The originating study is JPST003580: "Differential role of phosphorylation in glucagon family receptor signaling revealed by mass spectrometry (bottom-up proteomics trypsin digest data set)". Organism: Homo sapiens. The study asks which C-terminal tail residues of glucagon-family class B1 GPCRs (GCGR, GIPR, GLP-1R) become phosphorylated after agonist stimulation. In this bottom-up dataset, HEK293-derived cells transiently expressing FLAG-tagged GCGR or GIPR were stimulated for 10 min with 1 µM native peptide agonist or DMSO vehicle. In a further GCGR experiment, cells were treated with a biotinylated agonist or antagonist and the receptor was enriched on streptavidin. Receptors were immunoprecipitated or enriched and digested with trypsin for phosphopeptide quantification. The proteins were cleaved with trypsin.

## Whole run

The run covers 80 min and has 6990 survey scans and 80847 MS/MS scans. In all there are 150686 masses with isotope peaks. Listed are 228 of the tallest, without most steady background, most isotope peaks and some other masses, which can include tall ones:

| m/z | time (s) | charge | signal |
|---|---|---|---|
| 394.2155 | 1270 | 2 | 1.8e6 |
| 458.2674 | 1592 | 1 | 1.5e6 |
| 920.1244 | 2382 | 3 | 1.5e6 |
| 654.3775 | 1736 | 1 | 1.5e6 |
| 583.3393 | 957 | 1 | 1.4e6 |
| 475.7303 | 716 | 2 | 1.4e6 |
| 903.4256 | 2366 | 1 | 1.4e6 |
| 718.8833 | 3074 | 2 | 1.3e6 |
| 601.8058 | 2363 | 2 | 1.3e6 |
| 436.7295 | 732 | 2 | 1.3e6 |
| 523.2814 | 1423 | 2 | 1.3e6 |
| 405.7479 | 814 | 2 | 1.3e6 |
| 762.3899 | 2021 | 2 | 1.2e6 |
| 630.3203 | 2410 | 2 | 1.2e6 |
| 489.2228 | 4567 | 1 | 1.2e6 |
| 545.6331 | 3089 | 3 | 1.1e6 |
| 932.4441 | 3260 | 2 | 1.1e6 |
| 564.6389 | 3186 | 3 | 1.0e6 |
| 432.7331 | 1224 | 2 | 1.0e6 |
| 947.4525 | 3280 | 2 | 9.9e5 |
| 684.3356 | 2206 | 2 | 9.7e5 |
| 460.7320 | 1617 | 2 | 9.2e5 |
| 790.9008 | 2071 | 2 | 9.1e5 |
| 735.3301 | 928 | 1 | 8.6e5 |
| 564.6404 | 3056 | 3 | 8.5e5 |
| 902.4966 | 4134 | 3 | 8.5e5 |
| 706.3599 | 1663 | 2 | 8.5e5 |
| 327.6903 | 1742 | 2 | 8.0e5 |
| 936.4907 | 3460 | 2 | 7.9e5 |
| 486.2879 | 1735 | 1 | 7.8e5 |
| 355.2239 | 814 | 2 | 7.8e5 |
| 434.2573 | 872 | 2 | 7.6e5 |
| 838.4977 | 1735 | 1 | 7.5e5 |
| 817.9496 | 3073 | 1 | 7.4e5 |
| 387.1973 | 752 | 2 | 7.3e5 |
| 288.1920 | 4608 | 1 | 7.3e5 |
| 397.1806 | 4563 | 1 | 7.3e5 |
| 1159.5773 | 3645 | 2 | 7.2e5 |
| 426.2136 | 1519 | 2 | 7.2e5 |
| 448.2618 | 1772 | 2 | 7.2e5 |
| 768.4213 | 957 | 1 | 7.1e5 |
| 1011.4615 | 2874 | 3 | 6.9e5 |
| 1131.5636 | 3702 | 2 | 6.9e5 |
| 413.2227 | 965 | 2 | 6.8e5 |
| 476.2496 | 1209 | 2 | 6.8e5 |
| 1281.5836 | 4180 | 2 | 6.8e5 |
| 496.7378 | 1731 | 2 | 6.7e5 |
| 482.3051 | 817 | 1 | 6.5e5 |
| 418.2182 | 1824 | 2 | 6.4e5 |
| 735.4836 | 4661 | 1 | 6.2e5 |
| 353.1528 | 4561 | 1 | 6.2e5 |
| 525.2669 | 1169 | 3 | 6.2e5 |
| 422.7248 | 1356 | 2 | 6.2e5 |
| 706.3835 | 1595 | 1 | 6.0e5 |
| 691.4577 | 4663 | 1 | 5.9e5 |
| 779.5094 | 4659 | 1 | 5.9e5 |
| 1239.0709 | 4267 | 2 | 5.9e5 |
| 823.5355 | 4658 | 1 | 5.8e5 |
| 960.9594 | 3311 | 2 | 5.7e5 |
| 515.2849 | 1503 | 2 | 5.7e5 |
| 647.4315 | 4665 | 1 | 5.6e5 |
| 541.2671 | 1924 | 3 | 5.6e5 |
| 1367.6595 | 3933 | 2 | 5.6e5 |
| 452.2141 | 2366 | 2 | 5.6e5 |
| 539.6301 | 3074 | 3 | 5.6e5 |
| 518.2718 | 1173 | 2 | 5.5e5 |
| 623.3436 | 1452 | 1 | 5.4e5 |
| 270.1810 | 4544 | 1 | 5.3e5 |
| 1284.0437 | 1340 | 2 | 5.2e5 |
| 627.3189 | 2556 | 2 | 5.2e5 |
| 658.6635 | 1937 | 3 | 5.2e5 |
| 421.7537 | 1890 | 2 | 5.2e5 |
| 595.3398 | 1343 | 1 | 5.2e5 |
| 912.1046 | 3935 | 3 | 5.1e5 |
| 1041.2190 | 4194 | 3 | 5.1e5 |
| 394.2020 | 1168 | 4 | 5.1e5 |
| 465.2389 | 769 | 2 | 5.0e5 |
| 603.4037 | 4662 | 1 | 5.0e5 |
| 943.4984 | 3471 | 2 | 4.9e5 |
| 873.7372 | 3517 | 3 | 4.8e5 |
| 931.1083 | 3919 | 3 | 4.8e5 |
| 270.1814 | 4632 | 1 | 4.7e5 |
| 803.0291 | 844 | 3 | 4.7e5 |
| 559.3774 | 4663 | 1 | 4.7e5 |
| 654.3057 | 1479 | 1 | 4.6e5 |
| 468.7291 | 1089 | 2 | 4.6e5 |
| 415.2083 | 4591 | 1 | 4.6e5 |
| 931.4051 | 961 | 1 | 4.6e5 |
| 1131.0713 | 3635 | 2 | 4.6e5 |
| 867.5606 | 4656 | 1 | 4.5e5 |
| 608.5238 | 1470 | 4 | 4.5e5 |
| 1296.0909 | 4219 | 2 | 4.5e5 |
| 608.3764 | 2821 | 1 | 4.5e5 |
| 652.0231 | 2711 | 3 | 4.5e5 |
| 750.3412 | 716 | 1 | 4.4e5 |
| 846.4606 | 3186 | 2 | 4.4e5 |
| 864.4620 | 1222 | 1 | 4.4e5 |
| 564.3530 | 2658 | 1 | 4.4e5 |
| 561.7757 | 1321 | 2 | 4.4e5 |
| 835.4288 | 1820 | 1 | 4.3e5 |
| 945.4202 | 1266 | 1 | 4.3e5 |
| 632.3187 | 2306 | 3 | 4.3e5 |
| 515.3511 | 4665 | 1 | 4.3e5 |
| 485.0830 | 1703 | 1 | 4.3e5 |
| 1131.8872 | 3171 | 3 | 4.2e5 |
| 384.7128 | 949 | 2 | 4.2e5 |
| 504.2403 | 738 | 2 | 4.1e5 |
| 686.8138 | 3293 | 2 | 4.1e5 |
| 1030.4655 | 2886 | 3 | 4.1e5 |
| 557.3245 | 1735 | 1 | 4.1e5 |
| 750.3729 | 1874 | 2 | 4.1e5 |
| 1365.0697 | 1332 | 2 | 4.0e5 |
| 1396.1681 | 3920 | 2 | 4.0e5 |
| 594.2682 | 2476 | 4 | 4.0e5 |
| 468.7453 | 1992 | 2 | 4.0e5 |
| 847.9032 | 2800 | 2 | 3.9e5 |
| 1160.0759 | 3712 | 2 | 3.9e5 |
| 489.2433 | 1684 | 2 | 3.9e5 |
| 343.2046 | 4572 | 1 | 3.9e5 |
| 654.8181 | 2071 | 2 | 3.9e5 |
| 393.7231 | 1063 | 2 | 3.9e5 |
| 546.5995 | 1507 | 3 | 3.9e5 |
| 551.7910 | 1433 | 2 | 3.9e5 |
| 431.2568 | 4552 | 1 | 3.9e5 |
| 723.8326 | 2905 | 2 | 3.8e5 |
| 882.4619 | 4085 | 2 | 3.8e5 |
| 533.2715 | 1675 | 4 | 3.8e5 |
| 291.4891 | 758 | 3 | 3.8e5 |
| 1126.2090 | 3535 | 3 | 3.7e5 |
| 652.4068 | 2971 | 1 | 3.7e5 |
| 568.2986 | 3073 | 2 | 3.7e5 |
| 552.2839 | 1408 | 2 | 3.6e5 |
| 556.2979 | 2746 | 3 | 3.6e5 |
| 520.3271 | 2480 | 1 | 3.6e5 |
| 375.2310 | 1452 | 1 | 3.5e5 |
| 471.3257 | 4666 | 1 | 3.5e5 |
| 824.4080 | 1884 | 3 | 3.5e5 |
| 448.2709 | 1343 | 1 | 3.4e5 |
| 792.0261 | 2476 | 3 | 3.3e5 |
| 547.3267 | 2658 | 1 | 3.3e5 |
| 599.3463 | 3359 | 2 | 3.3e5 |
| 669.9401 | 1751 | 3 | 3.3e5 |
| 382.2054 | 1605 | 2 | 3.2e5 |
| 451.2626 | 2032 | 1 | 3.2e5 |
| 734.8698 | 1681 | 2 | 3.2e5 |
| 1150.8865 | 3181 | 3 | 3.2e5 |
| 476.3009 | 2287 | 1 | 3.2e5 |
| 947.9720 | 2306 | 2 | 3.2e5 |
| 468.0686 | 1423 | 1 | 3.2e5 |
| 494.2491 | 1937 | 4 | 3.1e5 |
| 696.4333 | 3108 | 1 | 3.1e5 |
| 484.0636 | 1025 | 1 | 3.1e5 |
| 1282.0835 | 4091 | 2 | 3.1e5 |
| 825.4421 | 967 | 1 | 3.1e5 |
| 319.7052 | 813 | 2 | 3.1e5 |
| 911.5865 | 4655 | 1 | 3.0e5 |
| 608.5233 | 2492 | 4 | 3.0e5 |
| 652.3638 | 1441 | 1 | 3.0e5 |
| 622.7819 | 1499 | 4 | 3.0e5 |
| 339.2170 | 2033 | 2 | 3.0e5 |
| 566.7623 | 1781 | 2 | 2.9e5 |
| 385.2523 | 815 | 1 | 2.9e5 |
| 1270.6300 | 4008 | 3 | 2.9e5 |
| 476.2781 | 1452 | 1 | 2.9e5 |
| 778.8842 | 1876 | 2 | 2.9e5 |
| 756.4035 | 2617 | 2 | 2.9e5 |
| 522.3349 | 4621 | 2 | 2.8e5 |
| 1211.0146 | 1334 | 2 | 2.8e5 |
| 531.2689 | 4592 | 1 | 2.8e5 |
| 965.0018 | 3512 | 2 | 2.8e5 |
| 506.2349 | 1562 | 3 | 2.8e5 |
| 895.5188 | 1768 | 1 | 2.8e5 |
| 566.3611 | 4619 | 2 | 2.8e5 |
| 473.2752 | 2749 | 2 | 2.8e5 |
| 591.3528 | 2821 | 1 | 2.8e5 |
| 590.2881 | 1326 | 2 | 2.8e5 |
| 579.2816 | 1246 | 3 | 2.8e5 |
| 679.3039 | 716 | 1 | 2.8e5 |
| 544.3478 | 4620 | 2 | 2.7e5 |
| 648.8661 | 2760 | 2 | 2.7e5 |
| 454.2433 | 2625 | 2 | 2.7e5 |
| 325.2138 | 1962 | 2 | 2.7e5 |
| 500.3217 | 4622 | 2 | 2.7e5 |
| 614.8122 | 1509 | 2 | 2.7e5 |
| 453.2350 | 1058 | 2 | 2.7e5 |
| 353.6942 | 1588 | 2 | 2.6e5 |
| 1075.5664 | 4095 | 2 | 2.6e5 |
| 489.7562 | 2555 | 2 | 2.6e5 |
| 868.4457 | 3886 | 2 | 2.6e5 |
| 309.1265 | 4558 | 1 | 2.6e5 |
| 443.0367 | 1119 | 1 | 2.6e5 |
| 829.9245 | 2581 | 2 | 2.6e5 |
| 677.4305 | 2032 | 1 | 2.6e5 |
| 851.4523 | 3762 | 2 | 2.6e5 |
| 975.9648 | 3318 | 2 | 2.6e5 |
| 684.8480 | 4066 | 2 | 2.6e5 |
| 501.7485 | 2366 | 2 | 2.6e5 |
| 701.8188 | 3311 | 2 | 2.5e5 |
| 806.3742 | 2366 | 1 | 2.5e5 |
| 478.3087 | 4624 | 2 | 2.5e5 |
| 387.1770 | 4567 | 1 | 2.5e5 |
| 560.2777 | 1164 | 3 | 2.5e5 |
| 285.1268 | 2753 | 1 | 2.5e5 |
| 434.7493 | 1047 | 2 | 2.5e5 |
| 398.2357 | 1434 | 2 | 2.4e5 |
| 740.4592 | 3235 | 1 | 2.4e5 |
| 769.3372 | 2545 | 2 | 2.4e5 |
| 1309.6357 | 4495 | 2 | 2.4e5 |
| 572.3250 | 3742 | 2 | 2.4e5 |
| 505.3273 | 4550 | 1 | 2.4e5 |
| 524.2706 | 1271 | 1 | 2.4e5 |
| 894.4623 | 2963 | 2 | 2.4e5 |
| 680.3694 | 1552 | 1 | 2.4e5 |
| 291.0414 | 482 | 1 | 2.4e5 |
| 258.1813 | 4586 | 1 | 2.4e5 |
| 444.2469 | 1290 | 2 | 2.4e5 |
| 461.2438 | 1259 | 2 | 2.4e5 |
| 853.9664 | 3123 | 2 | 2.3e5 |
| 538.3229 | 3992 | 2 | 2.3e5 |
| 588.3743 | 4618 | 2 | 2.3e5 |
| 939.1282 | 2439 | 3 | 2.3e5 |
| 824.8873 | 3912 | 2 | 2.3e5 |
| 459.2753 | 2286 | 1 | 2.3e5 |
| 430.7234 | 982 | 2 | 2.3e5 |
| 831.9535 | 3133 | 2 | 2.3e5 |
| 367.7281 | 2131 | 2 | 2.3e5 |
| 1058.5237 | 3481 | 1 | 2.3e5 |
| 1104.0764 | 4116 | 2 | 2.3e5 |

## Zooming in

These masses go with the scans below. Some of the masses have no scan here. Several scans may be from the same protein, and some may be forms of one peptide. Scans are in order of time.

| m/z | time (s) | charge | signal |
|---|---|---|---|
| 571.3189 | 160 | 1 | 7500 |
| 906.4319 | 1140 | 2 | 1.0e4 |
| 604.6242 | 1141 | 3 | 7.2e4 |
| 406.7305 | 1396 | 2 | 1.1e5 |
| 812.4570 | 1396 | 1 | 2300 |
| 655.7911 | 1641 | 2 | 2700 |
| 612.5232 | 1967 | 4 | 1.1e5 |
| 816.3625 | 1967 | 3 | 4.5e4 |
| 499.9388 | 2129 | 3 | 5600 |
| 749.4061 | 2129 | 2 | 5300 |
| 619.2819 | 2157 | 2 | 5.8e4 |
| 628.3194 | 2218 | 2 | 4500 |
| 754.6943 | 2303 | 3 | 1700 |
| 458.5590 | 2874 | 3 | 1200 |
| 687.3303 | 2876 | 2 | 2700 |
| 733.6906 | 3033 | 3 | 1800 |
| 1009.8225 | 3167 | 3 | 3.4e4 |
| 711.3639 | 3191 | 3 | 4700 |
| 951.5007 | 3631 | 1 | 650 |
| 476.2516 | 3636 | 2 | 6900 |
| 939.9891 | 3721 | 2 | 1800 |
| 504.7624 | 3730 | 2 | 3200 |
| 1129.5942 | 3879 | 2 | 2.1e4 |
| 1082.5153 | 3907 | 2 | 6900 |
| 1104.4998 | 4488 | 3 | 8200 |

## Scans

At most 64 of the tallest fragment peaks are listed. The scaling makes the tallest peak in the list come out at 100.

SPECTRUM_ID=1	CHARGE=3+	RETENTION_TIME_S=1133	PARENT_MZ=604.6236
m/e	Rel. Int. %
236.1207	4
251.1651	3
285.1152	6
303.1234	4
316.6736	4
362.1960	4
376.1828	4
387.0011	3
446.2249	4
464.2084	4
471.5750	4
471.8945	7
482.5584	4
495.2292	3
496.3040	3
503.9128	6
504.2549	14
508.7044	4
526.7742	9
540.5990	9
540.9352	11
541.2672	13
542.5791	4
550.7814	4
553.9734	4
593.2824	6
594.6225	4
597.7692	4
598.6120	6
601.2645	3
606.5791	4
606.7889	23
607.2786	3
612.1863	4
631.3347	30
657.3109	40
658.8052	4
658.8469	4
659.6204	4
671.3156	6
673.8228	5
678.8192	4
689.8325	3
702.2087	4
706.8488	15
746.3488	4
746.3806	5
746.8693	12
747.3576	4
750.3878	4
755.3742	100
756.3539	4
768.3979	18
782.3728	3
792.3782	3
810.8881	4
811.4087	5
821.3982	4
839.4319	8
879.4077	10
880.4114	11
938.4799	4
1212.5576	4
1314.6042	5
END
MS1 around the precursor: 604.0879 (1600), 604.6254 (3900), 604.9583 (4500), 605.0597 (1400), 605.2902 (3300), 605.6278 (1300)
Assigned peaks:
362.20 → y3
631.33 → y6
768.40 → y7
839.43 → y8
526.77 → y10²⁺
1212.56 → y11
606.79 → y11²⁺
657.31 → y12²⁺
706.85 → y13²⁺
755.37 → y14²⁺
303.12 → b3
446.22 → y4-NH3
750.39 → y7-H2O
376.18 → y7-NH3²⁺
746.87 → y14-NH3²⁺
810.89 → y15-NH3²⁺
285.12 → b3-H2O
598.61 → prec-H2O³⁺
671.32 → internal PVTC[Carbamidomethyl]NV
ID: SSQPVTC[Carbamidomethyl]NVAHPATNTK (secure)

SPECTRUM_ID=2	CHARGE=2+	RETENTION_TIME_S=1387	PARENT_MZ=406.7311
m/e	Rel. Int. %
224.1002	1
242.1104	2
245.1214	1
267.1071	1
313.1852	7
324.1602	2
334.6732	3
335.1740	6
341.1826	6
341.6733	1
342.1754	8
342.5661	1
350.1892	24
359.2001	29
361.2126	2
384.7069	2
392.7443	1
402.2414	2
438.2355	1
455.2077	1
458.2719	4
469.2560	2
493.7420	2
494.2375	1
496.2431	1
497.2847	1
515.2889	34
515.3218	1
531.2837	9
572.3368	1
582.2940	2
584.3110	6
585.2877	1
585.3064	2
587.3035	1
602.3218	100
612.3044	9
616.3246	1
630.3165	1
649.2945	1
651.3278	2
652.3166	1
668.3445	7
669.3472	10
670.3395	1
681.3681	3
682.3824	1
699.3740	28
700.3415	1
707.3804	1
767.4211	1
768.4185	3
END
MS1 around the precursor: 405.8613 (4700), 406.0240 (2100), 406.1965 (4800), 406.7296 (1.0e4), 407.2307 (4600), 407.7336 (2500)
Assigned peaks:
361.21 → y3
458.27 → y4
515.29 → y5
602.32 → y6
699.37 → y7
350.19 → y7²⁺
497.28 → y5-H2O
584.31 → y6-H2O
585.29 → y6-NH3
681.37 → y7-H2O
341.18 → y7-H2O²⁺
341.67 → y7-NH3²⁺
224.10 → internal PSG-H2O
242.11 → internal PSG
ID: LPSGPSVR (secure)

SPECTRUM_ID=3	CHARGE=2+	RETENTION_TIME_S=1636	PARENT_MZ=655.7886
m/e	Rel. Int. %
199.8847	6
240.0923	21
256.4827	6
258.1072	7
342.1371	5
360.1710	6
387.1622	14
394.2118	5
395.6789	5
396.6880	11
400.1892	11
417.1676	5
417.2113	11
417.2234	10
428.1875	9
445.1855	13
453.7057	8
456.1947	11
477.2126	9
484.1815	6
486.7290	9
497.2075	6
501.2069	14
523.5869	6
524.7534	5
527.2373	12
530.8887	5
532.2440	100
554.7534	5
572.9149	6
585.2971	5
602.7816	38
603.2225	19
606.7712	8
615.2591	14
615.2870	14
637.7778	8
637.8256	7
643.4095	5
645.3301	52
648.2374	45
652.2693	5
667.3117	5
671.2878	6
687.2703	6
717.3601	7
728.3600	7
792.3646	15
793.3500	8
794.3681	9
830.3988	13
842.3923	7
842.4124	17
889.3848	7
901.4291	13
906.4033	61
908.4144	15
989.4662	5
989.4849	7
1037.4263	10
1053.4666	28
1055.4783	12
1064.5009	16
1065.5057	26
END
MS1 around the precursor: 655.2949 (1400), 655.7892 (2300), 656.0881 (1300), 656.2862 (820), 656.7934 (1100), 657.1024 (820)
Assigned peaks:
417.22 → y3
532.24 → y4
645.33 → y5
792.36 → y6
396.69 → y6²⁺
906.40 → y7
453.71 → y7²⁺
1053.47 → y8
527.24 → y8²⁺
258.11 → b2
400.19 → y3-NH3
728.36 → y6-CH4SO
842.41 → y7-CH4SO
889.38 → y7-NH3
445.19 → y7-NH3²⁺
240.09 → b2-H2O
387.16 → b3-H2O
501.21 → b4-H2O
648.24 → b5-H2O
ID: [Carbamidomethyl]-EAFNM[Oxidation]IDQNR (outside chance) or E[Carbamidomethyl]AFNM[Oxidation]IDQNR (outside chance)
Localization is not certain.

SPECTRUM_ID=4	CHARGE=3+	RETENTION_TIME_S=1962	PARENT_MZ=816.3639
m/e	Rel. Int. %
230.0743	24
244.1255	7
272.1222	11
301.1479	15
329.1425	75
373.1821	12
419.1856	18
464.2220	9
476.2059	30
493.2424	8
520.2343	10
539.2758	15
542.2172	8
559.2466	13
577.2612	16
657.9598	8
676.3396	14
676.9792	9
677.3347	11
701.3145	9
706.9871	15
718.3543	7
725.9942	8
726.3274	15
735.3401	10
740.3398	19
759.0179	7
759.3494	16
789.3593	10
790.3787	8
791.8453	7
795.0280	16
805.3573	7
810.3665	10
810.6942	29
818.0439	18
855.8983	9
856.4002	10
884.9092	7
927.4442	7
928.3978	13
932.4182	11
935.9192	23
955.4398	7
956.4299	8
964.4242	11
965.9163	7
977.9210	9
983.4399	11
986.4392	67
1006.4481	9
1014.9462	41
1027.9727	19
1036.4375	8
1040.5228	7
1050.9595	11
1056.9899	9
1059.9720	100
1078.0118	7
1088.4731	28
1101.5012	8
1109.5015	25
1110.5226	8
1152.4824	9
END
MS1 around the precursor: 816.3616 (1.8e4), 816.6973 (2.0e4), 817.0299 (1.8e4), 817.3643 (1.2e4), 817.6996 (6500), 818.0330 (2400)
Assigned peaks:
539.28 → y4
676.34 → y5
790.38 → y6
927.44 → y7
464.22 → y7²⁺
1040.52 → y8
855.90 → y14²⁺
935.92 → y15²⁺
986.44 → y16²⁺
1059.97 → y17²⁺
706.99 → y17³⁺
1109.50 → y18²⁺
230.07 → b2
329.14 → b3
476.21 → b4
577.26 → b5
1036.44 → b17²⁺
977.92 → y16-NH3²⁺
1027.97 → y17-CH4SO²⁺
1050.96 → y17-H2O²⁺
559.25 → b5-H2O
301.15 → a3
795.03 → prec-CH4SO³⁺
810.37 → prec-H2O³⁺
810.69 → prec-NH3³⁺
856.40 → y14²⁺ iso1
ID: [Carbamidomethyl]-GDVFTC[Carbamidomethyl]SVM[Oxidation]HEALHNHYTQK (favoured)

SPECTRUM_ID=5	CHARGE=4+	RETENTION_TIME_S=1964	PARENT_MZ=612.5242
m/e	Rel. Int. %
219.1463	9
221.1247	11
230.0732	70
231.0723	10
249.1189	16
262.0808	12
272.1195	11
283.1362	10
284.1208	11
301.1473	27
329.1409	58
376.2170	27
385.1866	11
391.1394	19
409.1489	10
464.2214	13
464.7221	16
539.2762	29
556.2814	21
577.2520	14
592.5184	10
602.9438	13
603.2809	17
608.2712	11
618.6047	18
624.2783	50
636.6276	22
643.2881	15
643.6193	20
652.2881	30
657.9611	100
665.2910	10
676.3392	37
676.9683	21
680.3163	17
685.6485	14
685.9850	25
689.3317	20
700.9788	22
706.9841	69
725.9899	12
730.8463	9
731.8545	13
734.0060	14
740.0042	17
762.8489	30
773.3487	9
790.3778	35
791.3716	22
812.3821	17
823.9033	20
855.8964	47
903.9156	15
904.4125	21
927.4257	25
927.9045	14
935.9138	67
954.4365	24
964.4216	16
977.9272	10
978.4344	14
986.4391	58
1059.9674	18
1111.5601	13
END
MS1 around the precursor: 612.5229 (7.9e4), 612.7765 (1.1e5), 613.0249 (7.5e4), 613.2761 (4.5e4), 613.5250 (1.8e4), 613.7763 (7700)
Assigned peaks:
376.22 → y3
539.28 → y4
676.34 → y5
790.38 → y6
927.43 → y7
464.22 → y7²⁺
1111.56 → y9
556.28 → y9²⁺
689.33 → y11²⁺
762.85 → y12²⁺
812.38 → y13²⁺
855.90 → y14²⁺
935.91 → y15²⁺
624.28 → y15³⁺
986.44 → y16²⁺
657.96 → y16³⁺
1059.97 → y17²⁺
706.98 → y17³⁺
740.00 → y18³⁺
230.07 → b2
329.14 → b3
577.25 → b5
773.35 → y6-NH3
680.32 → y11-H2O²⁺
730.85 → y12-CH4SO²⁺
823.90 → y14-CH4SO²⁺
903.92 → y15-CH4SO²⁺
954.44 → y16-CH4SO²⁺
977.93 → y16-NH3²⁺
301.15 → a3
608.27 → prec-NH3⁴⁺
221.12 → internal FT-CO
249.12 → internal FT
391.14 → internal FTC[Carbamidomethyl]-H2O
409.15 → internal FTC[Carbamidomethyl]
904.41 → y15-CH4SO²⁺ iso1
978.43 → y16-NH3²⁺ iso1
ID: [Carbamidomethyl]-GDVFTC[Carbamidomethyl]SVM[Oxidation]HEALHNHYTQK (uncertain) or GD[Carbamidomethyl]VFTC[Carbamidomethyl]SVM[Oxidation]HEALHNHYTQK (outside chance)
Localization is not certain.

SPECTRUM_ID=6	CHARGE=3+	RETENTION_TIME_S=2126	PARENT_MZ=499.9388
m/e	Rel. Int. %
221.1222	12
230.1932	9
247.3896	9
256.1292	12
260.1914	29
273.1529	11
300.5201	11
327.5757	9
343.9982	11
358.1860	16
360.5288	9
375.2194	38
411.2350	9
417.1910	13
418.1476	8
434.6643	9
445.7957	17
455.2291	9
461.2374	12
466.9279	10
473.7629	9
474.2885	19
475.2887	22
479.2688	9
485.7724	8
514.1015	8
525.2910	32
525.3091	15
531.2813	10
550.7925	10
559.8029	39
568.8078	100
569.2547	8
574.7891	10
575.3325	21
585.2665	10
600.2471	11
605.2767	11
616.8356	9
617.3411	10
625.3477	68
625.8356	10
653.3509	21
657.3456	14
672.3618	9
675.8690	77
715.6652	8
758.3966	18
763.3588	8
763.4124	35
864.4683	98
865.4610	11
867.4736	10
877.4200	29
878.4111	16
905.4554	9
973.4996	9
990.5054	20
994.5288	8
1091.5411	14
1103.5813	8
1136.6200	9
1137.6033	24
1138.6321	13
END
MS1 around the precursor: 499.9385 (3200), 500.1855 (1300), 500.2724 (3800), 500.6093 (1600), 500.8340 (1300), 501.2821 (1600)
Assigned peaks:
260.19 → y2
375.22 → y3
474.29 → y4
575.33 → y5
763.41 → y7
864.47 → y8
525.29 → y9²⁺
1136.62 → y10
568.81 → y10²⁺
625.35 → y11²⁺
675.87 → y12²⁺
559.80 → y10-H2O²⁺
616.84 → y11-NH3²⁺
905.46 → b8-H2O
221.12 → a2
273.15 → internal SK[Carbamidomethyl]
417.19 → internal TTVD
617.34 → y11-NH3²⁺ iso1
ID: FTISK[Carbamidomethyl]TSTTVDLK (probable)

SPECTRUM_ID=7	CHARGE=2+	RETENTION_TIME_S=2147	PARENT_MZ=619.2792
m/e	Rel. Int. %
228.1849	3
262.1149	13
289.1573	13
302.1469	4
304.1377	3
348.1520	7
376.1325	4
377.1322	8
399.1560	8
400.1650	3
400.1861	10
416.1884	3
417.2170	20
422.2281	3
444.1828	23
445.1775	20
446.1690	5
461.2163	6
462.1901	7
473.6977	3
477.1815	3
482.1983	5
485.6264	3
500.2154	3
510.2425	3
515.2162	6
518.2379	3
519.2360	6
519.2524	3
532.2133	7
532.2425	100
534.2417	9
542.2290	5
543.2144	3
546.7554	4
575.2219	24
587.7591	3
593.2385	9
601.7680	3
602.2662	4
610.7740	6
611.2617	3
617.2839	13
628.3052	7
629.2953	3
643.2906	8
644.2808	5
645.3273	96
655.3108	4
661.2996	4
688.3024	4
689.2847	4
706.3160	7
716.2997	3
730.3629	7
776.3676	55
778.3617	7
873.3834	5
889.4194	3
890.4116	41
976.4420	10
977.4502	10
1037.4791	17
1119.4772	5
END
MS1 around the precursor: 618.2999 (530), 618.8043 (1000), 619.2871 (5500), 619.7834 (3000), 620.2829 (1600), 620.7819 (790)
Assigned peaks:
289.16 → y2
417.22 → y3
532.24 → y4
645.33 → y5
776.37 → y6
890.41 → y7
1037.48 → y8
519.24 → y8²⁺
348.15 → b3
462.19 → b4
593.24 → b5
706.32 → b6
400.19 → y3-NH3
515.22 → y4-NH3
628.31 → y5-NH3
873.38 → y7-NH3
510.24 → y8-H2O²⁺
444.18 → b4-H2O
445.18 → b4-NH3
575.22 → b5-H2O
688.30 → b6-H2O
689.28 → b6-NH3
610.77 → prec-NH3²⁺
262.11 → internal FN
ID: EAFNMIDQNR (secure)

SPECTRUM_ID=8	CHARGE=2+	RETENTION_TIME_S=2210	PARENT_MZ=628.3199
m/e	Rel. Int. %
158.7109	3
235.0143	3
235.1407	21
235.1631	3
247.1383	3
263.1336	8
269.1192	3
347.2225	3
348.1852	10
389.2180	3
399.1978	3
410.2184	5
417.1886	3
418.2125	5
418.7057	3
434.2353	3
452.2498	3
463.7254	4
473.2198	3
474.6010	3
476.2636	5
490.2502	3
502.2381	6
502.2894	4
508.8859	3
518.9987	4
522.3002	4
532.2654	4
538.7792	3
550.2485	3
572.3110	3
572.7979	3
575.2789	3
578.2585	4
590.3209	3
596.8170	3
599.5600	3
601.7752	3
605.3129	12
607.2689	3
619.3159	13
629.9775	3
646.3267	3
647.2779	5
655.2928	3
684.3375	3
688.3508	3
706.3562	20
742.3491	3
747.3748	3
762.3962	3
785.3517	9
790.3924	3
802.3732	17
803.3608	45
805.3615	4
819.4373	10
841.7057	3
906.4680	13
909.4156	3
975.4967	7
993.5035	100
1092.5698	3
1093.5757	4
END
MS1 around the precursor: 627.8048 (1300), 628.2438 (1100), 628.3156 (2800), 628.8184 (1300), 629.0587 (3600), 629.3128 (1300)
Assigned peaks:
347.22 → y3
476.26 → y4
605.31 → y5
706.36 → y6
819.44 → y7
410.22 → y7²⁺
906.47 → y8
993.50 → y9
1092.57 → y10
263.13 → b2
909.42 → b8
688.35 → y6-H2O
975.50 → y9-H2O
532.27 → b5-H2O
235.14 → a2
619.32 → prec-H2O²⁺
473.22 → internal LTEE
ID: YVSSLTEEISK (secure)

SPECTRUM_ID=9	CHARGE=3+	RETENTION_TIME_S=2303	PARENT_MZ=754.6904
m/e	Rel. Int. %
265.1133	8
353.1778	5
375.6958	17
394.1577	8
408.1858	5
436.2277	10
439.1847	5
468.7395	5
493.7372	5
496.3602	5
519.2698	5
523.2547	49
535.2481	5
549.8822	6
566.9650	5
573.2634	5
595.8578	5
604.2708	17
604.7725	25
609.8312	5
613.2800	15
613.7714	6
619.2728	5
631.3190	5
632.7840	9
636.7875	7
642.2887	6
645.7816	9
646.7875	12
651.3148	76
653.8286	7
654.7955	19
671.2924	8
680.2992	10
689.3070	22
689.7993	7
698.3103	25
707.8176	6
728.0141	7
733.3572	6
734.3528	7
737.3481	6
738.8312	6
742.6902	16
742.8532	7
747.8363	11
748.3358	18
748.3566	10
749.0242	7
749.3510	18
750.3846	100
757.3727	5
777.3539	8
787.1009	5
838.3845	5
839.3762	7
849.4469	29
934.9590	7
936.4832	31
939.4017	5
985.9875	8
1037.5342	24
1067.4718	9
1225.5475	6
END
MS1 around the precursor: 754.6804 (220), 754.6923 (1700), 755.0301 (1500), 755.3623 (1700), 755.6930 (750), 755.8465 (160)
Assigned peaks:
436.23 → y3
523.25 → y4
651.31 → y5
750.38 → y6
375.70 → y6²⁺
849.45 → y7
936.48 → y8
468.74 → y8²⁺
1037.53 → y9
519.27 → y9²⁺
934.96 → y16²⁺
394.16 → b3
838.38 → b6
939.40 → b7
1067.47 → b8
1225.55 → b10
613.28 → b10²⁺
733.36 → y6-NH3
653.83 → y12-NH3²⁺
604.27 → b10-H2O²⁺
604.77 → b10-NH3²⁺
654.80 → b11-H2O²⁺
698.31 → b12-H2O²⁺
747.84 → b13-H2O²⁺
748.34 → b13-NH3²⁺
265.11 → a2
749.02 → prec-NH3³⁺
ID: EYTC[Carbamidomethyl]K[Carbamidomethyl]VTQGTTSVVQSFNR (uncertain) or [Carbamidomethyl]-EYTC[Carbamidomethyl]KVTQGTTSVVQSFNR (outside chance)
Localization is not certain.

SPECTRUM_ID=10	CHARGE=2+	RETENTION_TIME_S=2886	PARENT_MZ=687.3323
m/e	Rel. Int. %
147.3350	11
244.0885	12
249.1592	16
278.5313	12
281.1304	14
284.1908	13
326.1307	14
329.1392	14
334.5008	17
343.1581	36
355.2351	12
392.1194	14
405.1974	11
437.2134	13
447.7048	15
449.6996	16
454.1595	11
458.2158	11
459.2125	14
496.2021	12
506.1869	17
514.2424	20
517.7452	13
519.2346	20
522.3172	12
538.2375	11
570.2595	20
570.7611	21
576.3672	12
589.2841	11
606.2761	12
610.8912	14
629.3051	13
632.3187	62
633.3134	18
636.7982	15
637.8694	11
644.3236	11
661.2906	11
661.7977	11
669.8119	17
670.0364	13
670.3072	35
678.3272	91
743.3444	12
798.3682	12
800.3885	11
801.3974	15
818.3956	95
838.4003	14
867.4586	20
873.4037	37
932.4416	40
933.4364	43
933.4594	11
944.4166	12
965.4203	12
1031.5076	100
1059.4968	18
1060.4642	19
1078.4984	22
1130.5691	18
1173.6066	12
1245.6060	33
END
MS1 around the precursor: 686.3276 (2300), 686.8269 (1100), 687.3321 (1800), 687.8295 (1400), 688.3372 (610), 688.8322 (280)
Assigned peaks:
405.20 → y3
519.23 → y4
632.32 → y5
818.40 → y6
932.44 → y7
1031.51 → y8
1130.57 → y9
1245.61 → y10
244.09 → b2
343.16 → b3
800.39 → y6-H2O
458.22 → y7-NH3²⁺
326.13 → b3-NH3
838.40 → b7-NH3
678.33 → prec-H2O²⁺
ID: QDVVNWLNEEK (secure)

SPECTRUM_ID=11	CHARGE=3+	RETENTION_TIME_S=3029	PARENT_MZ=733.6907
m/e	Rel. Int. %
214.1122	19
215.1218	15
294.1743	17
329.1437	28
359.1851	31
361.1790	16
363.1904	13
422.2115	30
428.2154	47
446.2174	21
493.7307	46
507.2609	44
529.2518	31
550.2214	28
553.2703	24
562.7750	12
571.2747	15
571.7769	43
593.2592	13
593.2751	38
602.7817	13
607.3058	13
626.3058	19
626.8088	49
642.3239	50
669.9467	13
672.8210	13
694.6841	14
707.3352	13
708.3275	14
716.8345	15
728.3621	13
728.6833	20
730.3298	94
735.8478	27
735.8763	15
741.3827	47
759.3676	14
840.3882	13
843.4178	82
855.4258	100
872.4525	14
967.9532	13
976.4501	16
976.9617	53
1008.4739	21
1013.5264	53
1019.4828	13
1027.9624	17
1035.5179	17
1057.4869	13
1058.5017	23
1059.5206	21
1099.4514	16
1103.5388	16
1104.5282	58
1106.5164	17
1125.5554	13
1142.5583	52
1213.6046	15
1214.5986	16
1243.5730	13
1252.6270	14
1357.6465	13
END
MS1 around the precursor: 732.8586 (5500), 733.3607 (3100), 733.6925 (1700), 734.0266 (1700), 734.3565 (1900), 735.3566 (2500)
Assigned peaks:
593.28 → y5
730.33 → y6
843.42 → y7
422.21 → y7²⁺
1013.53 → y9
507.26 → y9²⁺
1142.56 → y10
571.78 → y10²⁺
1213.60 → y11
607.31 → y11²⁺
672.82 → y12²⁺
571.27 → b4
642.32 → b5
741.38 → b6
855.43 → b7
428.22 → b7²⁺
493.73 → b8²⁺
1057.49 → b9
529.25 → b9²⁺
1243.57 → b11
976.45 → b17²⁺
359.19 → y3-H2O
1125.56 → y10-NH3
562.78 → y10-H2O²⁺
553.27 → b4-H2O
967.95 → b17-NH3²⁺
1214.60 → y11 iso1
ID: E[Carbamidomethyl]RVEAVNMAEGIIHDTETK (outside chance) or ERVE[Carbamidomethyl]AVNMAEGIIHDTETK (outside chance) or [Carbamidomethyl]-ERVEAVNMAEGIIHDTETK (outside chance)
Localization is not certain.

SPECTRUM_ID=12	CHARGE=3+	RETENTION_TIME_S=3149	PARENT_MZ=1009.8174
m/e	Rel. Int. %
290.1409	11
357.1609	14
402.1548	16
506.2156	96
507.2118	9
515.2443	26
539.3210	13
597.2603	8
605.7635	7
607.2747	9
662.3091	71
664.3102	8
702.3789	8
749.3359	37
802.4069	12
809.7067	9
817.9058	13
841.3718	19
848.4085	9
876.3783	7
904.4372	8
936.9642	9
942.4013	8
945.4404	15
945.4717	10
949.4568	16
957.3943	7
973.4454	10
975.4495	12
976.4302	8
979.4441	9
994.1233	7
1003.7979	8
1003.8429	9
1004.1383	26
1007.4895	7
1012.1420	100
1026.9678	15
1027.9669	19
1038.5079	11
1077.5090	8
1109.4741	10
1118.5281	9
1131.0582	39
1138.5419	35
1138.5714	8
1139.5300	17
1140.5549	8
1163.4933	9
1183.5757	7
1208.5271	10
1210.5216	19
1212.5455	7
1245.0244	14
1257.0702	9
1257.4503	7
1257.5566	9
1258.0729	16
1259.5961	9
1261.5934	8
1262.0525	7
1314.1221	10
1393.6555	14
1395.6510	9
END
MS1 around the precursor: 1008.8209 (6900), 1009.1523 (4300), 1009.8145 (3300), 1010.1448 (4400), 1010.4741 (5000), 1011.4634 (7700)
Assigned peaks: -
ID: not identified

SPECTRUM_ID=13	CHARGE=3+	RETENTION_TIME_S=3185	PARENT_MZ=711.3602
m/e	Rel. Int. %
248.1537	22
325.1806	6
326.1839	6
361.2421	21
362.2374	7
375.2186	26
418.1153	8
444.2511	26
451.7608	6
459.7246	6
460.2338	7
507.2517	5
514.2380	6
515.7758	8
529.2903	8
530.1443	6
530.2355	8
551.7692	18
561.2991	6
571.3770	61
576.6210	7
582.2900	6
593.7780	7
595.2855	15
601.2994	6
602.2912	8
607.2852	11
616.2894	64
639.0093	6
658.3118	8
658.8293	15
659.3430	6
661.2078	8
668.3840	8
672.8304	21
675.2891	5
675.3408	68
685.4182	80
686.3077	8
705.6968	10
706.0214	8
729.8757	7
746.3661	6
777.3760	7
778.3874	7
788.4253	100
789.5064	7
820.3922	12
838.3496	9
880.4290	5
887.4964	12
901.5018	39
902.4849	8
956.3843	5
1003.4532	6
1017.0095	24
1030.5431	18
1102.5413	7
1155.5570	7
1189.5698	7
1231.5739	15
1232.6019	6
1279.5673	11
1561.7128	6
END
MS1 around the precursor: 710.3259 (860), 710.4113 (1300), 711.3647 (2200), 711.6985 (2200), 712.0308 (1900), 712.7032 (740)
Assigned peaks: -
ID: not identified

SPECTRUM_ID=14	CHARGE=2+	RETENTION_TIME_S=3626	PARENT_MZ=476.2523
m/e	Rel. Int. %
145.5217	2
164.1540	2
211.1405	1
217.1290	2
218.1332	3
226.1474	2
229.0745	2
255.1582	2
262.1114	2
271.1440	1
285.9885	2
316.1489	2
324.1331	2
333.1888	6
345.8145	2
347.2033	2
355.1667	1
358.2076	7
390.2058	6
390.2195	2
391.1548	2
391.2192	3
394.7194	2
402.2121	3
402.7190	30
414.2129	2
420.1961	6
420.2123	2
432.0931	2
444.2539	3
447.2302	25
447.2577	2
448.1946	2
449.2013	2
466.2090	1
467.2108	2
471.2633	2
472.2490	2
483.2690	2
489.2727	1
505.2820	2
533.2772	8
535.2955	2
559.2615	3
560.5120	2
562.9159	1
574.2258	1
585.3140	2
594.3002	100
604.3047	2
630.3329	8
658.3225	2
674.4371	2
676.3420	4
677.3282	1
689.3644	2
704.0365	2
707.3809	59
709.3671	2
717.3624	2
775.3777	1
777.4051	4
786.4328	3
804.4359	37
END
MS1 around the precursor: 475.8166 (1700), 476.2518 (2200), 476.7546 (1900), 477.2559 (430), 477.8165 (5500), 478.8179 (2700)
Assigned peaks:
333.19 → y2
390.22 → y3
447.23 → y4
594.30 → y5
707.38 → y6
804.44 → y7
402.72 → y7²⁺
358.21 → b3
505.28 → b4
217.13 → a2
211.14 → internal PL
448.19 → internal FGGW
472.25 → internal PLFGG
ID: FPLFGGWK (secure)

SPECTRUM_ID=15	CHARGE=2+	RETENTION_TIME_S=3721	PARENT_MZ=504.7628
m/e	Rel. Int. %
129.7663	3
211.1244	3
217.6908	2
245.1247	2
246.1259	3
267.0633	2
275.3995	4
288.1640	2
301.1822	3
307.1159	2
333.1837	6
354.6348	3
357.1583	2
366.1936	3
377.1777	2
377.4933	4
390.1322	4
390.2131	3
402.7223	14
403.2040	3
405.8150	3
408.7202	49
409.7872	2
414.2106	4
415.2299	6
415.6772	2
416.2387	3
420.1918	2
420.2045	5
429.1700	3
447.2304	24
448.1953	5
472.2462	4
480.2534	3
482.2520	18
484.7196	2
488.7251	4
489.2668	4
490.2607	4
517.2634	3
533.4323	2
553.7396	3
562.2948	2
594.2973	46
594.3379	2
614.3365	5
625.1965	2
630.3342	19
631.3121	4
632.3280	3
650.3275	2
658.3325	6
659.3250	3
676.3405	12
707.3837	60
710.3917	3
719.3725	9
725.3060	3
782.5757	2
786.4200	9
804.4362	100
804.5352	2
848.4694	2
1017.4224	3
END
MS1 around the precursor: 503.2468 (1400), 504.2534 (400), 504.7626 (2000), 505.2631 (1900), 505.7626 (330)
Compared with scan 14, the neutral mass is about 57.02 Da heavier. The peaks in common include scan 14's y2, y3, y4, y5, y6, y7 and y7²⁺. Moved by the same mass: that scan's b3 to 415.23, b4 to 562.29.
Assigned peaks:
333.18 → y2
390.21 → y3
447.23 → y4
594.30 → y5
707.38 → y6
804.44 → y7
402.72 → y7²⁺
415.23 → b3
562.29 → b4
676.34 → b6
658.33 → b6-H2O
448.20 → internal FGGW
ID: [Carbamidomethyl]-FPLFGGWK (probable)

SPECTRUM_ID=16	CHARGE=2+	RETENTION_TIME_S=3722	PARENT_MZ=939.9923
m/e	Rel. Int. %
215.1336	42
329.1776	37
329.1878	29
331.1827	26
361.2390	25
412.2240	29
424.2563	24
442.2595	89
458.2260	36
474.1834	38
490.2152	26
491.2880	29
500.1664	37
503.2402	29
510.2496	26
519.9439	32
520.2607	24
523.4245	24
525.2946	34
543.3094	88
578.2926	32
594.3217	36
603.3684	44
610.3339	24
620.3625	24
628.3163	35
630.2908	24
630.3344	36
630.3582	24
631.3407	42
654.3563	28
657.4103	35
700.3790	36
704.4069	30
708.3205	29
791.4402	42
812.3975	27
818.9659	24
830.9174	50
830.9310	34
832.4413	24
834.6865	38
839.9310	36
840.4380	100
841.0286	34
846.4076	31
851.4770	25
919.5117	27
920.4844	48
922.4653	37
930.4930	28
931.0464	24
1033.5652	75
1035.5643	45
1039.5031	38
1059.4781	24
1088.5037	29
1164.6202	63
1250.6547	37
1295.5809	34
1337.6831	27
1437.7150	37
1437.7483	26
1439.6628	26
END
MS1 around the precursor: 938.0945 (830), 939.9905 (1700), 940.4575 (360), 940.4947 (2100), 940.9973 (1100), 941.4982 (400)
Assigned peaks:
361.24 → y3
603.37 → y5
704.41 → y6
791.44 → y7
920.48 → y8
1033.57 → y9
1437.72 → y13
839.93 → y15²⁺
329.18 → b3
442.26 → b4
543.31 → b5
630.33 → b6
846.41 → b8
830.93 → y15-H2O²⁺
525.29 → b5-H2O
ID: TVQLTSSELESTLETLK (secure)

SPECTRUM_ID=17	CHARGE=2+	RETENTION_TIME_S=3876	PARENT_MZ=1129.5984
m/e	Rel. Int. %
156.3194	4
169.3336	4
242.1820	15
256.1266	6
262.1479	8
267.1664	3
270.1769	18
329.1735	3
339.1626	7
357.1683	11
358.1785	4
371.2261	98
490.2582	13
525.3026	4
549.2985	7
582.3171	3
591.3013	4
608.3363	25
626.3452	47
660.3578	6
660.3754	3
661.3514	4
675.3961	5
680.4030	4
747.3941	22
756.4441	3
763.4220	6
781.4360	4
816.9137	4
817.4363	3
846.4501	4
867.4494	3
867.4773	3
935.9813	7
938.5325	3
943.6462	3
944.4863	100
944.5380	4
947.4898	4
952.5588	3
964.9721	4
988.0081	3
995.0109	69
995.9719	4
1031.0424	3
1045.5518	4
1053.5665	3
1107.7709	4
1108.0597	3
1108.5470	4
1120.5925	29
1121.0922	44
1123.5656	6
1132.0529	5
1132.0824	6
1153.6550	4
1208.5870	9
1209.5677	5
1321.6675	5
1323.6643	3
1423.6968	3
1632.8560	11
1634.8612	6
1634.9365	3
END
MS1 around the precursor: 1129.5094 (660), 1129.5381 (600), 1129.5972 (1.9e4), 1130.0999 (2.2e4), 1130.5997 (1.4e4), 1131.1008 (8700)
Assigned peaks:
262.15 → y2
1208.59 → y10
1321.67 → y11
661.35 → y11²⁺
1634.86 → y14
846.45 → y15²⁺
1120.59 → prec-NH3²⁺
1121.09 → prec-NH3²⁺ iso1
ID: IILPEGAKNIEIDSPYEISR picked at isotope +1 (outside chance)

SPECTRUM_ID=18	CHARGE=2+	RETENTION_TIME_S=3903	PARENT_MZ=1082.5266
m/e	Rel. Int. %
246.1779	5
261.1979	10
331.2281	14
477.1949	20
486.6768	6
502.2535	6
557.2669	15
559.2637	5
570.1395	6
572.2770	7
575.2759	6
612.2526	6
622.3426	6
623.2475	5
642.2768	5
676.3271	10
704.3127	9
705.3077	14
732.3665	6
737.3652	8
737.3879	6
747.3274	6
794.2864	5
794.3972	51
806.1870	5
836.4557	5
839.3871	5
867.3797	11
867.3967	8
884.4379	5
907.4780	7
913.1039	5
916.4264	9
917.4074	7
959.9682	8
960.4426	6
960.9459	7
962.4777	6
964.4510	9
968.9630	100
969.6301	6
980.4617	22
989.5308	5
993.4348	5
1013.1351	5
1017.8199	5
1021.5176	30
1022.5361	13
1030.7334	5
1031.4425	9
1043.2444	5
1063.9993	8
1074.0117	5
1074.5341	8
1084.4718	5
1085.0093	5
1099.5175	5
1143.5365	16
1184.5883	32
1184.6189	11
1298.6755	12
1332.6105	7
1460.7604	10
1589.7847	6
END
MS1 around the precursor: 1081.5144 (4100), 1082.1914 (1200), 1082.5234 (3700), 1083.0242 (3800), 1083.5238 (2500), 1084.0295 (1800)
Assigned peaks:
331.23 → y3
622.34 → y5
737.39 → y6
794.40 → y7
907.48 → y8
1021.52 → y9
1184.59 → y10
1460.76 → y12
1589.78 → y13
968.96 → y16²⁺
575.28 → b5
704.31 → b6
867.40 → b7
980.46 → b8
1143.54 → b9
502.25 → y9-H2O²⁺
959.97 → y16-H2O²⁺
960.44 → y16-NH3²⁺
557.27 → b5-H2O
962.48 → b8-H2O
676.33 → a6
839.39 → a7
1074.01 → prec-NH3²⁺
477.19 → internal PSYE
960.95 → y16-NH3²⁺ iso1
ID: NLPSYEYLYNLGDQYALK (secure)

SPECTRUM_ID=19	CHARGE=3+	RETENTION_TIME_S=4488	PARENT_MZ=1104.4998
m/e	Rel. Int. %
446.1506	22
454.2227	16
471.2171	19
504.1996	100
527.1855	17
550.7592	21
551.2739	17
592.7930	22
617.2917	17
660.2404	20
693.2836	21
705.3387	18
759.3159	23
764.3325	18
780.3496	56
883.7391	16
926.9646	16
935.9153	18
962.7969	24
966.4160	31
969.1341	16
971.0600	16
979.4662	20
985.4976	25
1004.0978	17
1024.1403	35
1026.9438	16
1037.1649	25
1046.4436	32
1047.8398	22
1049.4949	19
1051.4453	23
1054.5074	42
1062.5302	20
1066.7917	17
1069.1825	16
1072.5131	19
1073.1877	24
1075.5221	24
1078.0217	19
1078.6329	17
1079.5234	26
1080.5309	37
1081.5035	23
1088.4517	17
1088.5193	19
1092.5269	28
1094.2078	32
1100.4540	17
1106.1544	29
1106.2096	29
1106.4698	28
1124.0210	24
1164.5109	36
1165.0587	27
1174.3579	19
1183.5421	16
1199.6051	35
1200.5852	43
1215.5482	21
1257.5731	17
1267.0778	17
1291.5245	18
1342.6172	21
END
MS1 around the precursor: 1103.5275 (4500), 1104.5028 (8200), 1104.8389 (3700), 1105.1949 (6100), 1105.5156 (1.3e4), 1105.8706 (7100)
Assigned peaks:
504.20 → y4
617.29 → y5
780.35 → y6
966.42 → y7
1342.62 → y10
985.50 → b9
1199.61 → b11
ID: TPEVTC[Carbamidomethyl]VVVDVSQDDPEVQFTWYINNEQ (probable)

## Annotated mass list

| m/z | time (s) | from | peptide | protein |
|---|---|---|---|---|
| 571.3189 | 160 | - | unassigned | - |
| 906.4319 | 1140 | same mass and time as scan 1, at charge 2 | SSQPVTC[Carbamidomethyl]NVAHPATNTK | - |
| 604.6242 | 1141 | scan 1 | SSQPVTC[Carbamidomethyl]NVAHPATNTK | - |
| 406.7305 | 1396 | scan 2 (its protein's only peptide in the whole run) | LPSGPSVR | NDUFC1 (rests on one peptide) |
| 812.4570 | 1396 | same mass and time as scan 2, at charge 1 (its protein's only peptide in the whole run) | LPSGPSVR | NDUFC1 (rests on one peptide) |
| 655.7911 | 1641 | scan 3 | [Carbamidomethyl]-EAFNM[Oxidation]IDQNR (only a guess) | MYL12A (or a close relative), if the peptide is right |
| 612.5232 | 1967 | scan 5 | [Carbamidomethyl]-GDVFTC[Carbamidomethyl]SVM[Oxidation]HEALHNHYTQK (uncertain) | - |
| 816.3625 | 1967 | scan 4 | [Carbamidomethyl]-GDVFTC[Carbamidomethyl]SVM[Oxidation]HEALHNHYTQK (uncertain) | - |
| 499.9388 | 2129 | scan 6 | FTISK[Carbamidomethyl]TSTTVDLK | - |
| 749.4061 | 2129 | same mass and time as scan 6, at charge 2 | FTISK[Carbamidomethyl]TSTTVDLK | - |
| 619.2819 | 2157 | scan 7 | EAFNMIDQNR | MYL12A (or a close relative) |
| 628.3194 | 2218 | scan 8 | YVSSLTEEISK | LMAN1 |
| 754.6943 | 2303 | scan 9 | EYTC[Carbamidomethyl]K[Carbamidomethyl]VTQGTTSVVQSFNR (uncertain) | - |
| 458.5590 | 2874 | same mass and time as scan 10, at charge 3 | QDVVNWLNEEK | PPP6R1 |
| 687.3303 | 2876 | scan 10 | QDVVNWLNEEK | PPP6R1 |
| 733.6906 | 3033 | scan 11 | E[Carbamidomethyl]RVEAVNMAEGIIHDTETK (only a guess) | HSPA9, if the peptide is right |
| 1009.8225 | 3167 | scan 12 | unassigned | - |
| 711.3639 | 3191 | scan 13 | unassigned | - |
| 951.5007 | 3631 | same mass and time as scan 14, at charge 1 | FPLFGGWK | RPN1 |
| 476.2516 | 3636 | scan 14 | FPLFGGWK | RPN1 |
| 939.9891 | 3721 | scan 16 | TVQLTSSELESTLETLK | LRPPRC |
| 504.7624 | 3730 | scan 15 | [Carbamidomethyl]-FPLFGGWK | RPN1 |
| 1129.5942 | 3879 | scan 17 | IILPEGAKNIEIDSPYEISR picked at isotope +1 (only a guess) | RPN1, if the peptide is right |
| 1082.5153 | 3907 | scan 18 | NLPSYEYLYNLGDQYALK | RPN1 |
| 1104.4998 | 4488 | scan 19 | TPEVTC[Carbamidomethyl]VVVDVSQDDPEVQFTWYINNEQ | - |

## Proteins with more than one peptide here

- Scans 14, 15 and 18: 2 peptides of Dolichyl-diphosphooligosaccharide--protein glycosyltransferase subunit 1 (RPN1, P04843). These scans cover residues 320-327 and 335-352 of its 607 residues. Scan 17 may belong here too.